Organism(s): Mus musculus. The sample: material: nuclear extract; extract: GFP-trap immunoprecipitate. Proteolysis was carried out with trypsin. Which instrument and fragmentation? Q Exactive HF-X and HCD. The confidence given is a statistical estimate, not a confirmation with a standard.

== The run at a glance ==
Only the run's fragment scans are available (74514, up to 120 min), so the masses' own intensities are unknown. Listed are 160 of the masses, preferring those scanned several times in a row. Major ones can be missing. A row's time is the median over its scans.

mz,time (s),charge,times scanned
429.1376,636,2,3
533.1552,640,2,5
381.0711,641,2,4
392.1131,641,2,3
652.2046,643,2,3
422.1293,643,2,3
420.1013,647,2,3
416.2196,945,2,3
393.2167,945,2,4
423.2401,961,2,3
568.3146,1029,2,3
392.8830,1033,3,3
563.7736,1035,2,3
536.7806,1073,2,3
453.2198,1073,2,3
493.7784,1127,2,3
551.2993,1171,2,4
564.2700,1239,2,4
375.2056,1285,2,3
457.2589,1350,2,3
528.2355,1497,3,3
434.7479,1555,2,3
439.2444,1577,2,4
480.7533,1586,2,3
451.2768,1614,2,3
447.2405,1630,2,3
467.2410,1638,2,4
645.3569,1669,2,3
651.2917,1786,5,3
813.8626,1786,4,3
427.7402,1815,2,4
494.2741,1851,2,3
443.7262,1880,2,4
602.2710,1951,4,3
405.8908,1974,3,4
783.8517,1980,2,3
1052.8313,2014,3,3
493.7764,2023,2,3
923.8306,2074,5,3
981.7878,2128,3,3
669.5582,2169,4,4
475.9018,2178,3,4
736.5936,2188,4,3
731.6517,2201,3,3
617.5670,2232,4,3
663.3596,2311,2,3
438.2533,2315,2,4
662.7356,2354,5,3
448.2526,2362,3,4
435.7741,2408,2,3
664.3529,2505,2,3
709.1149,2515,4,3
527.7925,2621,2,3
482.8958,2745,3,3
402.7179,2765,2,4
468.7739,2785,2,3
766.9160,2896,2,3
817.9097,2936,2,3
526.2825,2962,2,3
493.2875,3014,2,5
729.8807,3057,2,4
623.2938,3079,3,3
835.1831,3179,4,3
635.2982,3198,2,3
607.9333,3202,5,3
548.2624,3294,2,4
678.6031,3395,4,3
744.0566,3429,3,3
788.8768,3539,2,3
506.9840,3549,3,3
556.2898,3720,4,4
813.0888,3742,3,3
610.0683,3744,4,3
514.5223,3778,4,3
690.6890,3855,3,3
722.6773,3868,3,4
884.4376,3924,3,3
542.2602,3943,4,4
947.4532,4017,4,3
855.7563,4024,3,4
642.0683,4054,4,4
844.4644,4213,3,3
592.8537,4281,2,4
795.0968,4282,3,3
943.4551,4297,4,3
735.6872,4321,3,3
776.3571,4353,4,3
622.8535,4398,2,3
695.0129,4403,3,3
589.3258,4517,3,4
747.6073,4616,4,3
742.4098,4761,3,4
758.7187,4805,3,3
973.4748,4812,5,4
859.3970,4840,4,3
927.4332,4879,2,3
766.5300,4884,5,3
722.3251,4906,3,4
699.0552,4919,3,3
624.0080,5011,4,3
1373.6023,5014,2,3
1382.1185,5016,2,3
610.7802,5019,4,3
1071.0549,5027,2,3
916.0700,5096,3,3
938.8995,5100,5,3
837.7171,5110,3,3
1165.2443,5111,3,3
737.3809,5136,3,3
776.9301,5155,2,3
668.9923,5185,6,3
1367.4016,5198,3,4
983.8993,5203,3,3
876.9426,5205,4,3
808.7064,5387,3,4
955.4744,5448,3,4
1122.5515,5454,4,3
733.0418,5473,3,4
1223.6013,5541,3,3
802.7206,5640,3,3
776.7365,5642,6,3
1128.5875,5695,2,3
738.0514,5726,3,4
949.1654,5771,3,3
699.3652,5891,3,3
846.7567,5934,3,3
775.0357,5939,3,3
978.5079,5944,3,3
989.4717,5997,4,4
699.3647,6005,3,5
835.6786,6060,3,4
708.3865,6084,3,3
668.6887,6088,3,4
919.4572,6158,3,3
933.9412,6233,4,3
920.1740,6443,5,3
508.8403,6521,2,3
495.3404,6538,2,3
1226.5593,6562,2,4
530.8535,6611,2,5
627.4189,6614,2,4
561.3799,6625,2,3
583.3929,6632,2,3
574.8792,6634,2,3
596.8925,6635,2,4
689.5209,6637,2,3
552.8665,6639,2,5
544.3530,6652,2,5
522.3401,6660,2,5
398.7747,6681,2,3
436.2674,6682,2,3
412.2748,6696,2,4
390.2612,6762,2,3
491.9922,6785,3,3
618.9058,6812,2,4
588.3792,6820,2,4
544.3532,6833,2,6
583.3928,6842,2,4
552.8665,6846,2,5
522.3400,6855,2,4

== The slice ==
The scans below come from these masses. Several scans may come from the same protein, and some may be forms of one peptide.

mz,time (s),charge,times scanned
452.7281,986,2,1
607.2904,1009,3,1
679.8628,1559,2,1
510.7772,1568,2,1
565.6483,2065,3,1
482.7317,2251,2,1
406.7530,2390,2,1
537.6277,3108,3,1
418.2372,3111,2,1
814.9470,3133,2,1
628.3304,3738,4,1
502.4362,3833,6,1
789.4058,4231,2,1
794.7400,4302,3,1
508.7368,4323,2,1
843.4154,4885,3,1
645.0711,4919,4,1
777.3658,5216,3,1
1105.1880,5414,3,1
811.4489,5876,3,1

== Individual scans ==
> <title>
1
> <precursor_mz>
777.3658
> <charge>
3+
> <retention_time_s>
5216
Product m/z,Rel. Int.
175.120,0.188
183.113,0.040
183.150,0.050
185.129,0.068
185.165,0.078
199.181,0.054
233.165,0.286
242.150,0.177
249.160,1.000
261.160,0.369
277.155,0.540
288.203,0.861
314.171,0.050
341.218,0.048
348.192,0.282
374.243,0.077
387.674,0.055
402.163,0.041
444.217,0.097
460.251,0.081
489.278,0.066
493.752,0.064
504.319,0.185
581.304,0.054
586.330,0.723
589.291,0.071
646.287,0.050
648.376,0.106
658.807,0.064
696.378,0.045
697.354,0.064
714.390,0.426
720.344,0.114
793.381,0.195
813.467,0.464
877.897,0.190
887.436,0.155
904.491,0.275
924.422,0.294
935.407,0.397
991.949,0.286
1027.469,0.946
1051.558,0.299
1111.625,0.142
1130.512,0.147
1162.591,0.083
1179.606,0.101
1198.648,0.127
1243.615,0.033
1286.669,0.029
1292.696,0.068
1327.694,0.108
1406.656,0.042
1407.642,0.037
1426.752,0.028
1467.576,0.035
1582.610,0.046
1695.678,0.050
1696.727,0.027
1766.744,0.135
Leading candidate: YLALDEADRMIDMGFEGDIR [very high, 99%]
Source protein: Probable ATP-dependent RNA helicase DDX41 (Ddx41, Q91VN6)
Assignments:
y1 175.120
int. LA 185.129
a2 249.160
b2 277.155
y2 288.203
b3 348.192
y4 460.251
y5 589.291
y12^2+ 720.344
y7 793.381
y15^2+ 877.897
y8 924.422
y16^2+ 935.407
y17^2+ 991.949
y18^2+ 1027.469
b12 1406.656

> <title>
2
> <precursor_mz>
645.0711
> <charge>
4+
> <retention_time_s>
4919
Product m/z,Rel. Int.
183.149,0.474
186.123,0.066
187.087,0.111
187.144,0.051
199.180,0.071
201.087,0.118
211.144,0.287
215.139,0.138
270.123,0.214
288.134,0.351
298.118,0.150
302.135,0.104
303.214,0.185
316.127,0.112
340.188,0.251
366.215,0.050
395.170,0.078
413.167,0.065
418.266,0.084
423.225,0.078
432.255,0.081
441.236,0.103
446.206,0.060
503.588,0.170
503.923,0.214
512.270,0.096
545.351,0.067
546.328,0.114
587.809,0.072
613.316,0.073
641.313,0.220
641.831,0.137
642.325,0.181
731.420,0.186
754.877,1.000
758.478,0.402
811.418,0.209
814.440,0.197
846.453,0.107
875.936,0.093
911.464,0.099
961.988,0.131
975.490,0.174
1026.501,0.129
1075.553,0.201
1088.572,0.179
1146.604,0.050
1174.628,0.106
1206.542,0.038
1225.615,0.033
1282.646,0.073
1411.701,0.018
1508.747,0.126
Leading candidate: EWPLETAELPEGHLEDWLEKR [very high, 99%]
Source protein: Zinc finger matrin-type protein 5 (Zmat5, Q9CQR5)
Assignments:
int. PL-CO 183.149
int. AE 201.087
int. PL 211.144
a2 288.134
b2-H2O 298.118
int. ETA 302.135
y2 303.214
b2 316.127
int. PLE 340.188
y5^2+ 366.215
b3-H2O 395.170
y3 432.255
int. PLET 441.236
y12^3+ 503.588
y12^3+ iso1 503.923
int. PLETA 512.270
y4 545.351
y9^2+ 613.316
int. PLETAE 641.313
y10^2+ 641.831
y5 731.420
y12^2+ 754.877
y13^2+ 811.418
y6 846.453
y14^2+ 875.936
y15^2+ 911.464
y16^2+ 961.988
y7 975.490
y17^2+ 1026.501
y8 1088.572
y9 1225.615
y10 1282.646
y11 1411.701
y12 1508.747
Probably mixed in: LNRLTTDFNVIVQALSK/3 at m/z 644.70, with y4 418.266, y5 546.328, y7 758.478, b7 814.440, b9 1075.553, b10 1174.628

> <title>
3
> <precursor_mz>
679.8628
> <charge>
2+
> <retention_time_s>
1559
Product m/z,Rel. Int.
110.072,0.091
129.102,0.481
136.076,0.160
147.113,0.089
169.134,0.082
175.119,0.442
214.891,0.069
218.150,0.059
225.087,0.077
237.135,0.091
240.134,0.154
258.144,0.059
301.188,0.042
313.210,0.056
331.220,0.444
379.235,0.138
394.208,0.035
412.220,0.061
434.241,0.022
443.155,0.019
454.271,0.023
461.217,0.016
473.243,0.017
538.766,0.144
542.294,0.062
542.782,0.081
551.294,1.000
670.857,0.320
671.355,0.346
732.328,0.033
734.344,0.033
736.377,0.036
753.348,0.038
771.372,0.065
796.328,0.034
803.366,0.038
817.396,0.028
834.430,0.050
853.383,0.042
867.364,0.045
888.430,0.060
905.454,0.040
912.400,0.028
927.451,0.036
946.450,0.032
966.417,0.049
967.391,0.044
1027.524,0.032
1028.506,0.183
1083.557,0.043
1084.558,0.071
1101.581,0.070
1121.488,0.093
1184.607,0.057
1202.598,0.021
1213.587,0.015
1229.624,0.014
Leading candidate: KEPVAGSPFDRR [high, 90%]
Source protein: Hypermethylated in cancer 2 protein (Hic2, Q9JLZ6)
Assignments:
y1 175.119
b2-H2O 240.134
b2 258.144
y2-H2O 313.210
y2 331.220
int. PVAGS 412.220
b4 454.271
y10-H2O^2+ 542.294
y10-NH3^2+ 542.782
y10^2+ 551.294
prec-H2O^2+ 670.857
prec-NH3^2+ 671.355
y7-NH3 817.396
y7 834.430
y8-NH3 888.430
y8 905.454
b10 1028.506
y10-NH3 1084.558
y10 1101.581
b11 1184.607
y11-NH3 1213.587

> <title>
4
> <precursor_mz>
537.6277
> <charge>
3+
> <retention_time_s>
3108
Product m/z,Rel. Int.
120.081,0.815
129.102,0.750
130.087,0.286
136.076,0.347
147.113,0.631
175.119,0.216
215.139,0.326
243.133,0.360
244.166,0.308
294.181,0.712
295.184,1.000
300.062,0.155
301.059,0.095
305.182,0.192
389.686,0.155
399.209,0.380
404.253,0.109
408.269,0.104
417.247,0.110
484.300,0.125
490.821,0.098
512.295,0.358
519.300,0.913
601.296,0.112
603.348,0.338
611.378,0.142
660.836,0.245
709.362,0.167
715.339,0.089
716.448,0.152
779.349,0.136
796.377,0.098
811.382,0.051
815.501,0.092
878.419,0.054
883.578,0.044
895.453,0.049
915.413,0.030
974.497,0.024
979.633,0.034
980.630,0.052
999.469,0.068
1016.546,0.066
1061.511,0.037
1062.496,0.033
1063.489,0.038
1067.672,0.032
Leading candidate: QAMHSLQVLAQVTGK [high, 90%]
Source protein: Transformation/transcription domain-associated protein (Trrap, A0A1D5RLL4)
Assignments:
y1-H2O 129.102
y1-NH3 130.087
y1 147.113
y3 305.182
b7-H2O^2+ 389.686
y4 404.253
y6 603.348
b7-NH3 779.349
b7 796.377
y8 815.501
b8-NH3 878.419
b8 895.453

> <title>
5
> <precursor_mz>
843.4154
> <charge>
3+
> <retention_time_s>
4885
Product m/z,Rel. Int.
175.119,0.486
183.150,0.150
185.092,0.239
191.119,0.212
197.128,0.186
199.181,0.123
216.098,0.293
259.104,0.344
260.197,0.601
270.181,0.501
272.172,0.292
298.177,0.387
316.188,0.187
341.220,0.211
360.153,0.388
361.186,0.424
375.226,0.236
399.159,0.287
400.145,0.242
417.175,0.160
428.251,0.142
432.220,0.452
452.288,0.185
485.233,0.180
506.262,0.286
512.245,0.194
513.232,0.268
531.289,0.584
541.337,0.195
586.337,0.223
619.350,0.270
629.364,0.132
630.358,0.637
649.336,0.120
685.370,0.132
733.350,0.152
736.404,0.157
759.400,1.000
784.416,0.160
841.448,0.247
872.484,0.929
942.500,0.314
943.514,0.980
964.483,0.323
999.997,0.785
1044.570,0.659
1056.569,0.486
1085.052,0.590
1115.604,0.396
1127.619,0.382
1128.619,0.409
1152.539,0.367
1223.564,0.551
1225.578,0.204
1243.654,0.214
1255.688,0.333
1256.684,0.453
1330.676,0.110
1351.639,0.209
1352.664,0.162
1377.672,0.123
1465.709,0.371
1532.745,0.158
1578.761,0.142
Leading candidate: SGNTGIATTFINKACDESVLMDLK [very high, 99%]
Source protein: Probable ATP-dependent RNA helicase DDX41 (Ddx41, Q91VN6)
Assignments:
b3 259.104
y2 260.197
b4 360.153
y3 375.226
b5-H2O 399.159
b5-NH3 400.145
b5 417.175
y4 506.262
b6-H2O 512.245
b6-NH3 513.232
y5 619.350
y13^2+ 733.350
y17^2+ 964.483
y18^2+ 999.997
y20^2+ 1085.052
y10 1152.539
y11 1223.564
y12 1351.639
y13 1465.709
y14 1578.761

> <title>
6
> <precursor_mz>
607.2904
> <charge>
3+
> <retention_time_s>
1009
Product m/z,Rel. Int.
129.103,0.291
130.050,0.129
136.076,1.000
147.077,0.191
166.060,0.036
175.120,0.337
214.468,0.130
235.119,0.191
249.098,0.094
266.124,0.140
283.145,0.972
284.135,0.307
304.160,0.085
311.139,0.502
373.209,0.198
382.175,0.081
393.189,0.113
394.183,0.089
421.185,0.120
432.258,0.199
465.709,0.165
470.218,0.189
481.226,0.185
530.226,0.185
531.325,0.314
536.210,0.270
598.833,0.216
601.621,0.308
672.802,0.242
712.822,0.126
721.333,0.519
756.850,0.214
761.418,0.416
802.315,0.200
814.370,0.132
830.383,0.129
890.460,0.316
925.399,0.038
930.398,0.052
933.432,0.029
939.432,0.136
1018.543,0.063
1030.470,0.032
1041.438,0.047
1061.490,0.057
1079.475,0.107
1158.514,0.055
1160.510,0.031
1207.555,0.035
Leading candidate: [Gln->pyro-Glu]-QATHDHEKETEVKER [very high, 99%]
Source protein: High mobility group protein 20A (Hmg20a, Q9DC33)
Assignments:
y1 175.120
y2 304.160
a4 393.189
b4 421.185
y3 432.258
b8^2+ 465.709
b9^2+ 530.226
y4 531.325
b5 536.210
prec-NH3^3+ 601.621
y6 761.418
b7 802.315
b14-H2O^2+ 814.370
y7 890.460
b8 930.398
y8 1018.543
b9-H2O 1041.438
b10 1160.510

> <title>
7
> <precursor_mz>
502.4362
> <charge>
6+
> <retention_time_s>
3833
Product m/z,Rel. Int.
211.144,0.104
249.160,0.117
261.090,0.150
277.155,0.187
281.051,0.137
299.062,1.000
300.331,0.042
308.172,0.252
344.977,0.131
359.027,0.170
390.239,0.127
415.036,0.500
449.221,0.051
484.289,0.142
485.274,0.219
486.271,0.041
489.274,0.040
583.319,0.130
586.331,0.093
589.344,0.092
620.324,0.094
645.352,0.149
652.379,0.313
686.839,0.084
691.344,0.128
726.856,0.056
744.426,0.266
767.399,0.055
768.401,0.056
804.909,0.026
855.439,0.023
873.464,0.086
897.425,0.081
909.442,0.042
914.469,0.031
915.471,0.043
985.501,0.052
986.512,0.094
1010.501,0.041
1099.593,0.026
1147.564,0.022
Leading candidate: IYLLQYATLLVEHAPHHIHDNNKNR [high, 90%]
Source protein: Transformation/transcription domain-associated protein (Trrap, A0A1D5RLL4)
Assignments:
a2 249.160
b2 277.155
b3 390.239
y7^2+ 449.221
y5 645.352
y11^2+ 691.344
y12^2+ 726.856
y7 897.425
y15^2+ 909.442
y8 1010.501
y9 1147.564

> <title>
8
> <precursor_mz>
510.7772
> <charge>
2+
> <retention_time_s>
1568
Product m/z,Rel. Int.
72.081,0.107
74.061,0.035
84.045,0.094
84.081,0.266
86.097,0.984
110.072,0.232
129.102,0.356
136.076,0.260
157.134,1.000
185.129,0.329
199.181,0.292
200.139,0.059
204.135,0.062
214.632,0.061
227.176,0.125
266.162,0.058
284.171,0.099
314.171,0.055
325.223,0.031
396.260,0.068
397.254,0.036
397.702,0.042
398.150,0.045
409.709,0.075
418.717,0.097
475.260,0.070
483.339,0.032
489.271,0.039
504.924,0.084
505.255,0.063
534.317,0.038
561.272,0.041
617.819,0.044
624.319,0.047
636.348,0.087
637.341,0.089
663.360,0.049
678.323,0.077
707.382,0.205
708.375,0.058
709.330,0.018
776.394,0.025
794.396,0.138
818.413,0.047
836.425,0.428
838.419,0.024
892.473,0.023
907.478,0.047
Leading candidate: AIEAFREGK [very high, 99%]
Source protein: Probable ATP-dependent RNA helicase DDX41 (Ddx41, Q91VN6)
Assignments:
imm. E-H2O 84.045
imm. K-NH3 84.081
imm. L/I 86.097
y1-H2O 129.102
a2 157.134
b2 185.129
y2 204.135
b3 314.171
y7-H2O^2+ 409.709
y7^2+ 418.717
y8^2+ 475.260
y5 636.348
y6 707.382
y7-H2O 818.413
y7 836.425

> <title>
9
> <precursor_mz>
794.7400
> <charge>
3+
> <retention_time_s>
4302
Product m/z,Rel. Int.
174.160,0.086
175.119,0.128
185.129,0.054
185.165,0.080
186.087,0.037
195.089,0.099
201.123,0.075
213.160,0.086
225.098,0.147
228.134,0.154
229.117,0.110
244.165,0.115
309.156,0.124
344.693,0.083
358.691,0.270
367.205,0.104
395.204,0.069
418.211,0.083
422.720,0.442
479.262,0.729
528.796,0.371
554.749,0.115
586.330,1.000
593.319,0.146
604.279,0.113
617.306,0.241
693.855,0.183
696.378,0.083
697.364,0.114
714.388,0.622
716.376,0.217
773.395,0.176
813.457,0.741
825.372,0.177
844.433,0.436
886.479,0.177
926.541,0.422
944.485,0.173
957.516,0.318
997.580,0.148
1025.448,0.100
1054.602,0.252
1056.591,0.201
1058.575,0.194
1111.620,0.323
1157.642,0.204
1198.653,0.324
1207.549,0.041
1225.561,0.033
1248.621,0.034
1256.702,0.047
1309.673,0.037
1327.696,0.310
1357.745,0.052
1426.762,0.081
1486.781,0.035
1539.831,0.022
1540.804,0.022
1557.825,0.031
Leading candidate: HSAVSEDVAETVVEEVVEKTPK [high, 90%]
Source protein: DNA-directed RNA polymerase I subunit RPA43 (Polr1f, Q78WZ7)
Assignments:
b2 225.098
y2 244.165
b4 395.204
b11-H2O^2+ 554.749
b12-H2O^2+ 604.279
b8 825.372
y16^2+ 886.479
b10 1025.448
y9 1058.575
y10 1157.642
b12-H2O 1207.549
b12 1225.561
y11 1256.702
y12 1357.745
y13 1486.781
y14-H2O 1539.831
y14-NH3 1540.804
y14 1557.825

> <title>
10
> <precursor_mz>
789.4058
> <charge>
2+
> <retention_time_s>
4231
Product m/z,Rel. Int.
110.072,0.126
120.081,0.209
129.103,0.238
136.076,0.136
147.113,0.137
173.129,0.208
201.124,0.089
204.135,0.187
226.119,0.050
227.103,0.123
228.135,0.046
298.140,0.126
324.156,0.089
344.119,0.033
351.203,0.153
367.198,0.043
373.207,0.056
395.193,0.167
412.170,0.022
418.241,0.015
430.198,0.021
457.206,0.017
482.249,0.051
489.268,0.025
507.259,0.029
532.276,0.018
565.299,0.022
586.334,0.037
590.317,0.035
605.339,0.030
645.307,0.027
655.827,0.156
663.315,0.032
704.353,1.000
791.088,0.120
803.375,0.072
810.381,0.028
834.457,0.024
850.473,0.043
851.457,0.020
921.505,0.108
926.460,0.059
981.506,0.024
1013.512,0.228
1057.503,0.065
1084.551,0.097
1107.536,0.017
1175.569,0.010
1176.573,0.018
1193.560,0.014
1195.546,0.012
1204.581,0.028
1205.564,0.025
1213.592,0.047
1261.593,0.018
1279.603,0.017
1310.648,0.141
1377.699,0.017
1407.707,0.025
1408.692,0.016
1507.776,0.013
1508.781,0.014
Leading candidate: VAPPEAPITGYMFGK [very high, 99%]
Source protein: Poly [ADP-ribose] polymerase 2 (Parp2, O88554)
Assignments:
imm. F 120.081
y1-H2O 129.103
imm. Y 136.076
y1 147.113
y2 204.135
int. PE 227.103
int. PEA 298.140
int. PPE 324.156
y3 351.203
int. APPE 395.193
y9^2+ 507.259
int. PITGY 532.276
b6 565.299
y5 645.307
y12^2+ 655.827
int. PITGYM 663.315
y13^2+ 704.353
y7 803.375
y9 1013.512
y10 1084.551
y11 1213.592
y12 1310.648
y13 1407.707

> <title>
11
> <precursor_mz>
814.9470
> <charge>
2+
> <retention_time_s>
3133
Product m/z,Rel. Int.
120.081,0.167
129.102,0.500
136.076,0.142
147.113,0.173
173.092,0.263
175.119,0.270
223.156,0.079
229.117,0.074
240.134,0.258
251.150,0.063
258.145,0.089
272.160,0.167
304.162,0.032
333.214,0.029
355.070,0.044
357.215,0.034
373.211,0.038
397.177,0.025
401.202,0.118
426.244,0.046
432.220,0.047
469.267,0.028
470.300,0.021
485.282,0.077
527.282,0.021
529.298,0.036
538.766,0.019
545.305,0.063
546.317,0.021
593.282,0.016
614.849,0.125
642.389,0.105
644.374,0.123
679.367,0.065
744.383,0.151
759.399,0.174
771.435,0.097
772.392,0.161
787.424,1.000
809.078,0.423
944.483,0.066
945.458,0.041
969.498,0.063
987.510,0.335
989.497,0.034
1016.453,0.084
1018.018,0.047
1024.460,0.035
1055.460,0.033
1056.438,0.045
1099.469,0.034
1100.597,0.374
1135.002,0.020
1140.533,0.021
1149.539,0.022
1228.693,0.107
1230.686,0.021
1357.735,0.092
Leading candidate: TAVEKLEVDVIQER [very high, 99%]
Source protein: High mobility group protein 20A (Hmg20a, Q9DC33)
Assignments:
b2 173.092
y1 175.119
b3 272.160
y2 304.162
int. VEK 357.215
a4 373.211
b4 401.202
y3 432.220
int. VEKL 470.300
b5 529.298
y4 545.305
y10^2+ 614.849
b6 642.389
y5 644.374
y11^2+ 679.367
y6 759.399
y8-H2O 969.498
y8 987.510
y9 1100.597
y10 1228.693
y11 1357.735

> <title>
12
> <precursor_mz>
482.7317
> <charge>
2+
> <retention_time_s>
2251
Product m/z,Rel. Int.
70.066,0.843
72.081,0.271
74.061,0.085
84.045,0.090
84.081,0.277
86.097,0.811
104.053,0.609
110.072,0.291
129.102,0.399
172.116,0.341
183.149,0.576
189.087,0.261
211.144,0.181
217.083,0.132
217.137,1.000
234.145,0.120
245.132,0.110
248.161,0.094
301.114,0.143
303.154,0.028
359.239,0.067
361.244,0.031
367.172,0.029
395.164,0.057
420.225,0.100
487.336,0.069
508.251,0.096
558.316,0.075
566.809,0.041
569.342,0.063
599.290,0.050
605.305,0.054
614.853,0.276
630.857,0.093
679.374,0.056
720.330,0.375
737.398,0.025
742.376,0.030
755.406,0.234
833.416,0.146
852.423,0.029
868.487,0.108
Leading candidate: MLGNEWSK [very high, 98%]
Source protein: High mobility group protein 20A (Hmg20a, Q9DC33)
Assignments:
imm. E-H2O 84.045
imm. K-NH3 84.081
imm. L/I 86.097
imm. M 104.053
y1-H2O 129.102
a2 217.137
y2 234.145
b2 245.132
int. GNE 301.114
y3 420.225
y6 720.330
y7 833.416

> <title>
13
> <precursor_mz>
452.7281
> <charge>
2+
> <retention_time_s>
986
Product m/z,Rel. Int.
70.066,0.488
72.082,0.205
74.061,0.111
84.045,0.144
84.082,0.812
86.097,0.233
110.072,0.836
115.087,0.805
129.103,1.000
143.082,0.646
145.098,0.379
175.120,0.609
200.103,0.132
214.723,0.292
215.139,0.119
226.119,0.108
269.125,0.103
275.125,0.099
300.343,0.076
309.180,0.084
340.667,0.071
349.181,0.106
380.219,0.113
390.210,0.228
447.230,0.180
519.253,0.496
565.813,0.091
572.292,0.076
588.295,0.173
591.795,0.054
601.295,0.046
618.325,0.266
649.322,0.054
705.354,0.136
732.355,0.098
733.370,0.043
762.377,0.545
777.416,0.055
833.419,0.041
Leading candidate: AAGSVESQR [very high, 99%]
Source protein: DNA-directed RNA polymerase I subunit RPA43 (Polr1f, Q78WZ7)
Assignments:
imm. V 72.082
imm. E-H2O 84.045
a2 115.087
b2 143.082
y1 175.120
b3 200.103
b4-H2O 269.125
y3 390.210
y4 519.253
y5-NH3 601.295
y5 618.325
y6 705.354
y7 762.377
y8 833.419

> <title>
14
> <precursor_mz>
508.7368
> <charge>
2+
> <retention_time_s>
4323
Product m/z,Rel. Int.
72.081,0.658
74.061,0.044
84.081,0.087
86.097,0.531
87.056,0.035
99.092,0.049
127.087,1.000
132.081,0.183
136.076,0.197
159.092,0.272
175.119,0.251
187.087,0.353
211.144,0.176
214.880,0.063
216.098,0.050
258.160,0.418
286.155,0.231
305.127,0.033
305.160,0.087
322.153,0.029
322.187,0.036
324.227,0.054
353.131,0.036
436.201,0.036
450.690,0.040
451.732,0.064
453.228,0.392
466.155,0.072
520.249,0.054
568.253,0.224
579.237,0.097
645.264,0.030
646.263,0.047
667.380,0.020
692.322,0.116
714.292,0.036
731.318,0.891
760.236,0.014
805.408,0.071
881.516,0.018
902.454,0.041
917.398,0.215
Leading candidate: VWYDMFR [very high, 99%]
Source protein: Zinc finger matrin-type protein 5 (Zmat5, Q9CQR5)
Assignments:
imm. V 72.081
imm. Y 136.076
imm. W 159.092
y1 175.119
a2 258.160
b2 286.155
y2-NH3 305.160
y2 322.187
y3-NH3 436.201
y6-NH3^2+ 450.690
y3 453.228
y4 568.253
y5-NH3 714.292
y5 731.318
y6 917.398

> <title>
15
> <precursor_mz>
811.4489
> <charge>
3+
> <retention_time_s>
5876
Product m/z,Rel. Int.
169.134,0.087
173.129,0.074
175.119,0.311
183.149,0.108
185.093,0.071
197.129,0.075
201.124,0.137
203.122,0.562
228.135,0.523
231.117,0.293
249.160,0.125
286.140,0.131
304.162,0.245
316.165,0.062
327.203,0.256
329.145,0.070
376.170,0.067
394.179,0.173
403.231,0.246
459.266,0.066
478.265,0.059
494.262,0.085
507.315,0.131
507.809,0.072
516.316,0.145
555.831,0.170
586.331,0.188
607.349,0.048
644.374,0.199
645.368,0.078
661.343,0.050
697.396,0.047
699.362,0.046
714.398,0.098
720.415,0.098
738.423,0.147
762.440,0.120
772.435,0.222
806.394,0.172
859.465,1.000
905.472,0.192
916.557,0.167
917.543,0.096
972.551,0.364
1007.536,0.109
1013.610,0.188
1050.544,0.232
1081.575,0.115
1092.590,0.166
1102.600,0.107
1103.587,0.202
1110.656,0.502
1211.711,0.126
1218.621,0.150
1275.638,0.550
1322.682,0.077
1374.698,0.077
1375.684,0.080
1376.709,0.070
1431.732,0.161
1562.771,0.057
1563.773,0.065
Leading candidate: MVYLLECLQKTPPPVLIFAEK [high, 90%]
Source protein: Probable ATP-dependent RNA helicase DDX41 (Ddx41, Q91VN6)
Assignments:
a2 203.122
b2 231.117
b3-H2O 376.170
b3 394.179
y4 494.262
y9^2+ 507.315
y10^2+ 555.831
y5 607.349
y8 916.557
y9 1013.610
y19-H2O^2+ 1092.590
y10 1110.656
y11 1211.711
b11 1322.682
Probably mixed in: VQVLTAGSLMGVGDMISQQLVER/3 at m/z 811.10, with y1 175.119, b2 228.135, y2 304.162, b3 327.203, y3 403.231, y4 516.316, y5 644.374, y6 772.435, y7 859.465, y8 972.551, y9 1103.587, y10 1218.621, y11 1275.638, y13 1431.732, y14 1562.771

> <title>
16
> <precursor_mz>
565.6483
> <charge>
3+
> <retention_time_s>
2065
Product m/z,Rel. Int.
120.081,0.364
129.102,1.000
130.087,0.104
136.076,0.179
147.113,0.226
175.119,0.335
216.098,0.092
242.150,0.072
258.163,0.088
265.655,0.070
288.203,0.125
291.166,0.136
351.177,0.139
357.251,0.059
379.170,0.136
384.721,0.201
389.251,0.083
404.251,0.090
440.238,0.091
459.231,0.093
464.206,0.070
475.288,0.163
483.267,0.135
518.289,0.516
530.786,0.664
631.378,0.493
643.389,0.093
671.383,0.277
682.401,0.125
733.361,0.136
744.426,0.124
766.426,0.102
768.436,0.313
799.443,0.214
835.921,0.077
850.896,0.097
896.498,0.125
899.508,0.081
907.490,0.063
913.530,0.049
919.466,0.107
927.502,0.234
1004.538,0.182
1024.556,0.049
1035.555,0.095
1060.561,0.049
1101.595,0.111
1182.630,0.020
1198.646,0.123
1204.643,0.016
Leading candidate: SRNTVLQQHLETLR [very high, 99%]
Source protein: High mobility group protein 20A (Hmg20a, Q9DC33)
Assignments:
y1 175.119
y2 288.203
y6^2+ 384.721
y3 389.251
y7-NH3^2+ 440.238
b4 459.231
y4 518.289
y5 631.378
a6 643.389
b6 671.383
y6 768.436
b7 799.443
y7 896.498
a8 899.508
b8 927.502
y8 1024.556

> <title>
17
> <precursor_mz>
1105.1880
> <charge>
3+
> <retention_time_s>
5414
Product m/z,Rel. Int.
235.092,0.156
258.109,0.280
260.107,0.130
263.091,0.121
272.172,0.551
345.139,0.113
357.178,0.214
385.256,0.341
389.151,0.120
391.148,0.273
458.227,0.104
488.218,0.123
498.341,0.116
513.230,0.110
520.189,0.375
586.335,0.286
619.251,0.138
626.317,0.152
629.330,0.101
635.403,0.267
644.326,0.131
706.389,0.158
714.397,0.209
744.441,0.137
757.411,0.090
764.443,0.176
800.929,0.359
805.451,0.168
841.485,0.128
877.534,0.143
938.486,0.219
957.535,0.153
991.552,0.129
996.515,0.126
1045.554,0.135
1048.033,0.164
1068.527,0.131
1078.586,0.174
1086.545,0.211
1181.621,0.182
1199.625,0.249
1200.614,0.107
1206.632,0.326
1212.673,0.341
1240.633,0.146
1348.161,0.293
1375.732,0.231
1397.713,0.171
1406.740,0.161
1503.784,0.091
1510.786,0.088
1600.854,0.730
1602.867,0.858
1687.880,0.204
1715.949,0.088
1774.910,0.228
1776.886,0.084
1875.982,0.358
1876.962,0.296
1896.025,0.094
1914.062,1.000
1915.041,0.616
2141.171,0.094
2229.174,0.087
Leading candidate: MMQEVSENFENVTSSPQYSTFLEHIIPR [very high, 99%]
Source protein: Transformation/transcription domain-associated protein (Trrap, A0A1D5RLL4)
Assignments:
a2 235.092
int. QE 258.109
int. MQ 260.107
b2 263.091
y2 272.172
int. QEV 357.178
y3 385.256
int. MQE 389.151
b3 391.148
int. MQEV 488.218
y4 498.341
b4 520.189
b5 619.251
y5 635.403
y6 764.443
y13^2+ 800.929
y7 877.534
y16^2+ 938.486
y10 1212.673
y23^2+ 1348.161
y11 1375.732
y12 1503.784
y13 1600.854
y14 1687.880
y15 1774.910
y16 1875.982

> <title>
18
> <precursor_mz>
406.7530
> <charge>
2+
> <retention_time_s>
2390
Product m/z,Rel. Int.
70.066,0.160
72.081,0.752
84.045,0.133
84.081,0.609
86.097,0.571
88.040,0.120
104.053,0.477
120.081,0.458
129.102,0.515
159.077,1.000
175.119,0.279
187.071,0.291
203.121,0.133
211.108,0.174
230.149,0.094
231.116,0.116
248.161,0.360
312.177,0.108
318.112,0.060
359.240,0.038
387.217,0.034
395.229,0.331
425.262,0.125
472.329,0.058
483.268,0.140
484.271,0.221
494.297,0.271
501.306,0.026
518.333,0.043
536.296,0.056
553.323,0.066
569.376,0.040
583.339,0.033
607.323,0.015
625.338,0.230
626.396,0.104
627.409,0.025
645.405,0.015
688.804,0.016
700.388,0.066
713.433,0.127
Leading candidate: VSGPLALR [very high, 99%]
Source protein: Hypermethylated in cancer 2 protein (Hic2, Q9JLZ6)
Assignments:
imm. P 70.066
imm. V 72.081
imm. L/I 86.097
y1 175.119
y3 359.240
y4 472.329
y5 569.376
y6 626.396
y7 713.433

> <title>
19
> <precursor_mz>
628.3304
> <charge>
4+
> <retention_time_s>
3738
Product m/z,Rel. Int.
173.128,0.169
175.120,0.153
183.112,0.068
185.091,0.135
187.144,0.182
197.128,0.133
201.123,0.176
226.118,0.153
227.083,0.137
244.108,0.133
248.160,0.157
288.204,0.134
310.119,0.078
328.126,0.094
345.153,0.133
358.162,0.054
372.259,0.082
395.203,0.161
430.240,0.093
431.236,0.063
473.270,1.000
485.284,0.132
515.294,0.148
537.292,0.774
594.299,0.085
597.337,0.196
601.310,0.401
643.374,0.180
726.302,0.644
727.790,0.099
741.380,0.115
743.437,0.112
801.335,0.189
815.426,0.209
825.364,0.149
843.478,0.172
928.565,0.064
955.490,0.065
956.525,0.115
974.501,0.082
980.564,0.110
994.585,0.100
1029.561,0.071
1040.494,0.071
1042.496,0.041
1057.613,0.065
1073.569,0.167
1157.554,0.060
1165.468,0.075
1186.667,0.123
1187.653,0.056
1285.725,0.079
Compared with scan 9, the neutral mass is about 128.09 Da heavier. Shared peaks include scan 9's b4 and b8. Moved by the same mass: scan 9's y2 to 372.259 (y3 here), y9 to 1186.667 (y10 here), y10 to 1285.725 (y11 here).
Leading candidate: HSAVSEDVAETVVEEVVEKTPKK [high, 90%]
Source protein: DNA-directed RNA polymerase I subunit RPA43 (Polr1f, Q78WZ7)
Assignments:
int. VEE 358.162
y3 372.259
b4 395.203
y11^2+ 643.374
b7 726.302
y13^2+ 743.437
b8 825.364
y15^2+ 843.478
y8 928.565
y9 1057.613
y10 1186.667
y11 1285.725

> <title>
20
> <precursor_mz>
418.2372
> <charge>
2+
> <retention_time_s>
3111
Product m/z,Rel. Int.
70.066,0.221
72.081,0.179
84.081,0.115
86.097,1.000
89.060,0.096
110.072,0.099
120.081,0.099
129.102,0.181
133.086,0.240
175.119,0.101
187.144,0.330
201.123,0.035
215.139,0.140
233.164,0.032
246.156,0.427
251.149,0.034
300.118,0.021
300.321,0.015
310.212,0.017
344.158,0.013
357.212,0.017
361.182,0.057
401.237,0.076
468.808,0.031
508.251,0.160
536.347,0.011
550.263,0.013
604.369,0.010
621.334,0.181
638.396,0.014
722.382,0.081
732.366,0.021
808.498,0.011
Leading candidate: LTIFDAR [very high, 99%]
Source protein: Phosphatidylinositol-3-phosphate phosphatase MTMR1 (Mtmr1, Q9Z2C4)
Assignments:
imm. L/I 86.097
imm. F 120.081
y1 175.119
a2 187.144
b2 215.139
y2 246.156
b3-H2O 310.212
y3-NH3 344.158
y3 361.182
y4 508.251
y5 621.334
y6 722.382

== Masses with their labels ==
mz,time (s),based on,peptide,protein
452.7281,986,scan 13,AAGSVESQR,Polr1f
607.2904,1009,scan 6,[Gln->pyro-Glu]-QATHDHEKETEVKER,Hmg20a
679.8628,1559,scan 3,KEPVAGSPFDRR,Hic2
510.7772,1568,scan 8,AIEAFREGK,Ddx41
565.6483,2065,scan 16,SRNTVLQQHLETLR,Hmg20a
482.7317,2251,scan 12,MLGNEWSK,Hmg20a
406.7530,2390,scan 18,VSGPLALR,Hic2
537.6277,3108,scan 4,QAMHSLQVLAQVTGK,Trrap
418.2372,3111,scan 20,LTIFDAR,Mtmr1
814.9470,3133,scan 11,TAVEKLEVDVIQER,Hmg20a
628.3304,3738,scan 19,HSAVSEDVAETVVEEVVEKTPKK,Polr1f
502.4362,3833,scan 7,IYLLQYATLLVEHAPHHIHDNNKNR,Trrap
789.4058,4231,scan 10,VAPPEAPITGYMFGK,Parp2
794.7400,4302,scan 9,HSAVSEDVAETVVEEVVEKTPK,Polr1f
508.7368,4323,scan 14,VWYDMFR,Zmat5
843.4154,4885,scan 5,SGNTGIATTFINKACDESVLMDLK,Ddx41
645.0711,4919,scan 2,EWPLETAELPEGHLEDWLEKR,Zmat5
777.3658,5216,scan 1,YLALDEADRMIDMGFEGDIR,Ddx41
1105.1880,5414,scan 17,MMQEVSENFENVTSSPQYSTFLEHIIPR,Trrap
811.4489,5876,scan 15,MVYLLECLQKTPPPVLIFAEK,Ddx41

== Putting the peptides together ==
- Scans 1, 5, 8 and 15: 4 peptides of Probable ATP-dependent RNA helicase DDX41 (Ddx41, Q91VN6). These scans cover residues 340-359, 421-441, 474-482 and 526-549 of its 622 residues.
- Scans 2 and 14: 2 peptides of Zinc finger matrin-type protein 5 (Zmat5, Q9CQR5). These scans cover residues 36-42 and 97-117 of its 170 residues.
- Scans 3 and 18: 2 peptides of Hypermethylated in cancer 2 protein (Hic2, Q9JLZ6). These scans cover residues 2-9 and 343-354 of its 619 residues.
- Scans 4, 7 and 17: 3 peptides of Transformation/transcription domain-associated protein (Trrap, A0A1D5RLL4). These scans cover residues 41-68, 1260-1274 and 1831-1855 of its 3859 residues.
- Scans 6, 11, 12 and 16: 4 peptides of High mobility group protein 20A (Hmg20a, Q9DC33). These scans cover residues 135-142, 198-212 and 261-288 of its 346 residues.
- Scans 9, 13 and 19: 3 peptides of DNA-directed RNA polymerase I subunit RPA43 (Polr1f, Q78WZ7). These scans cover residues 2-10 and 207-229 of its 330 residues.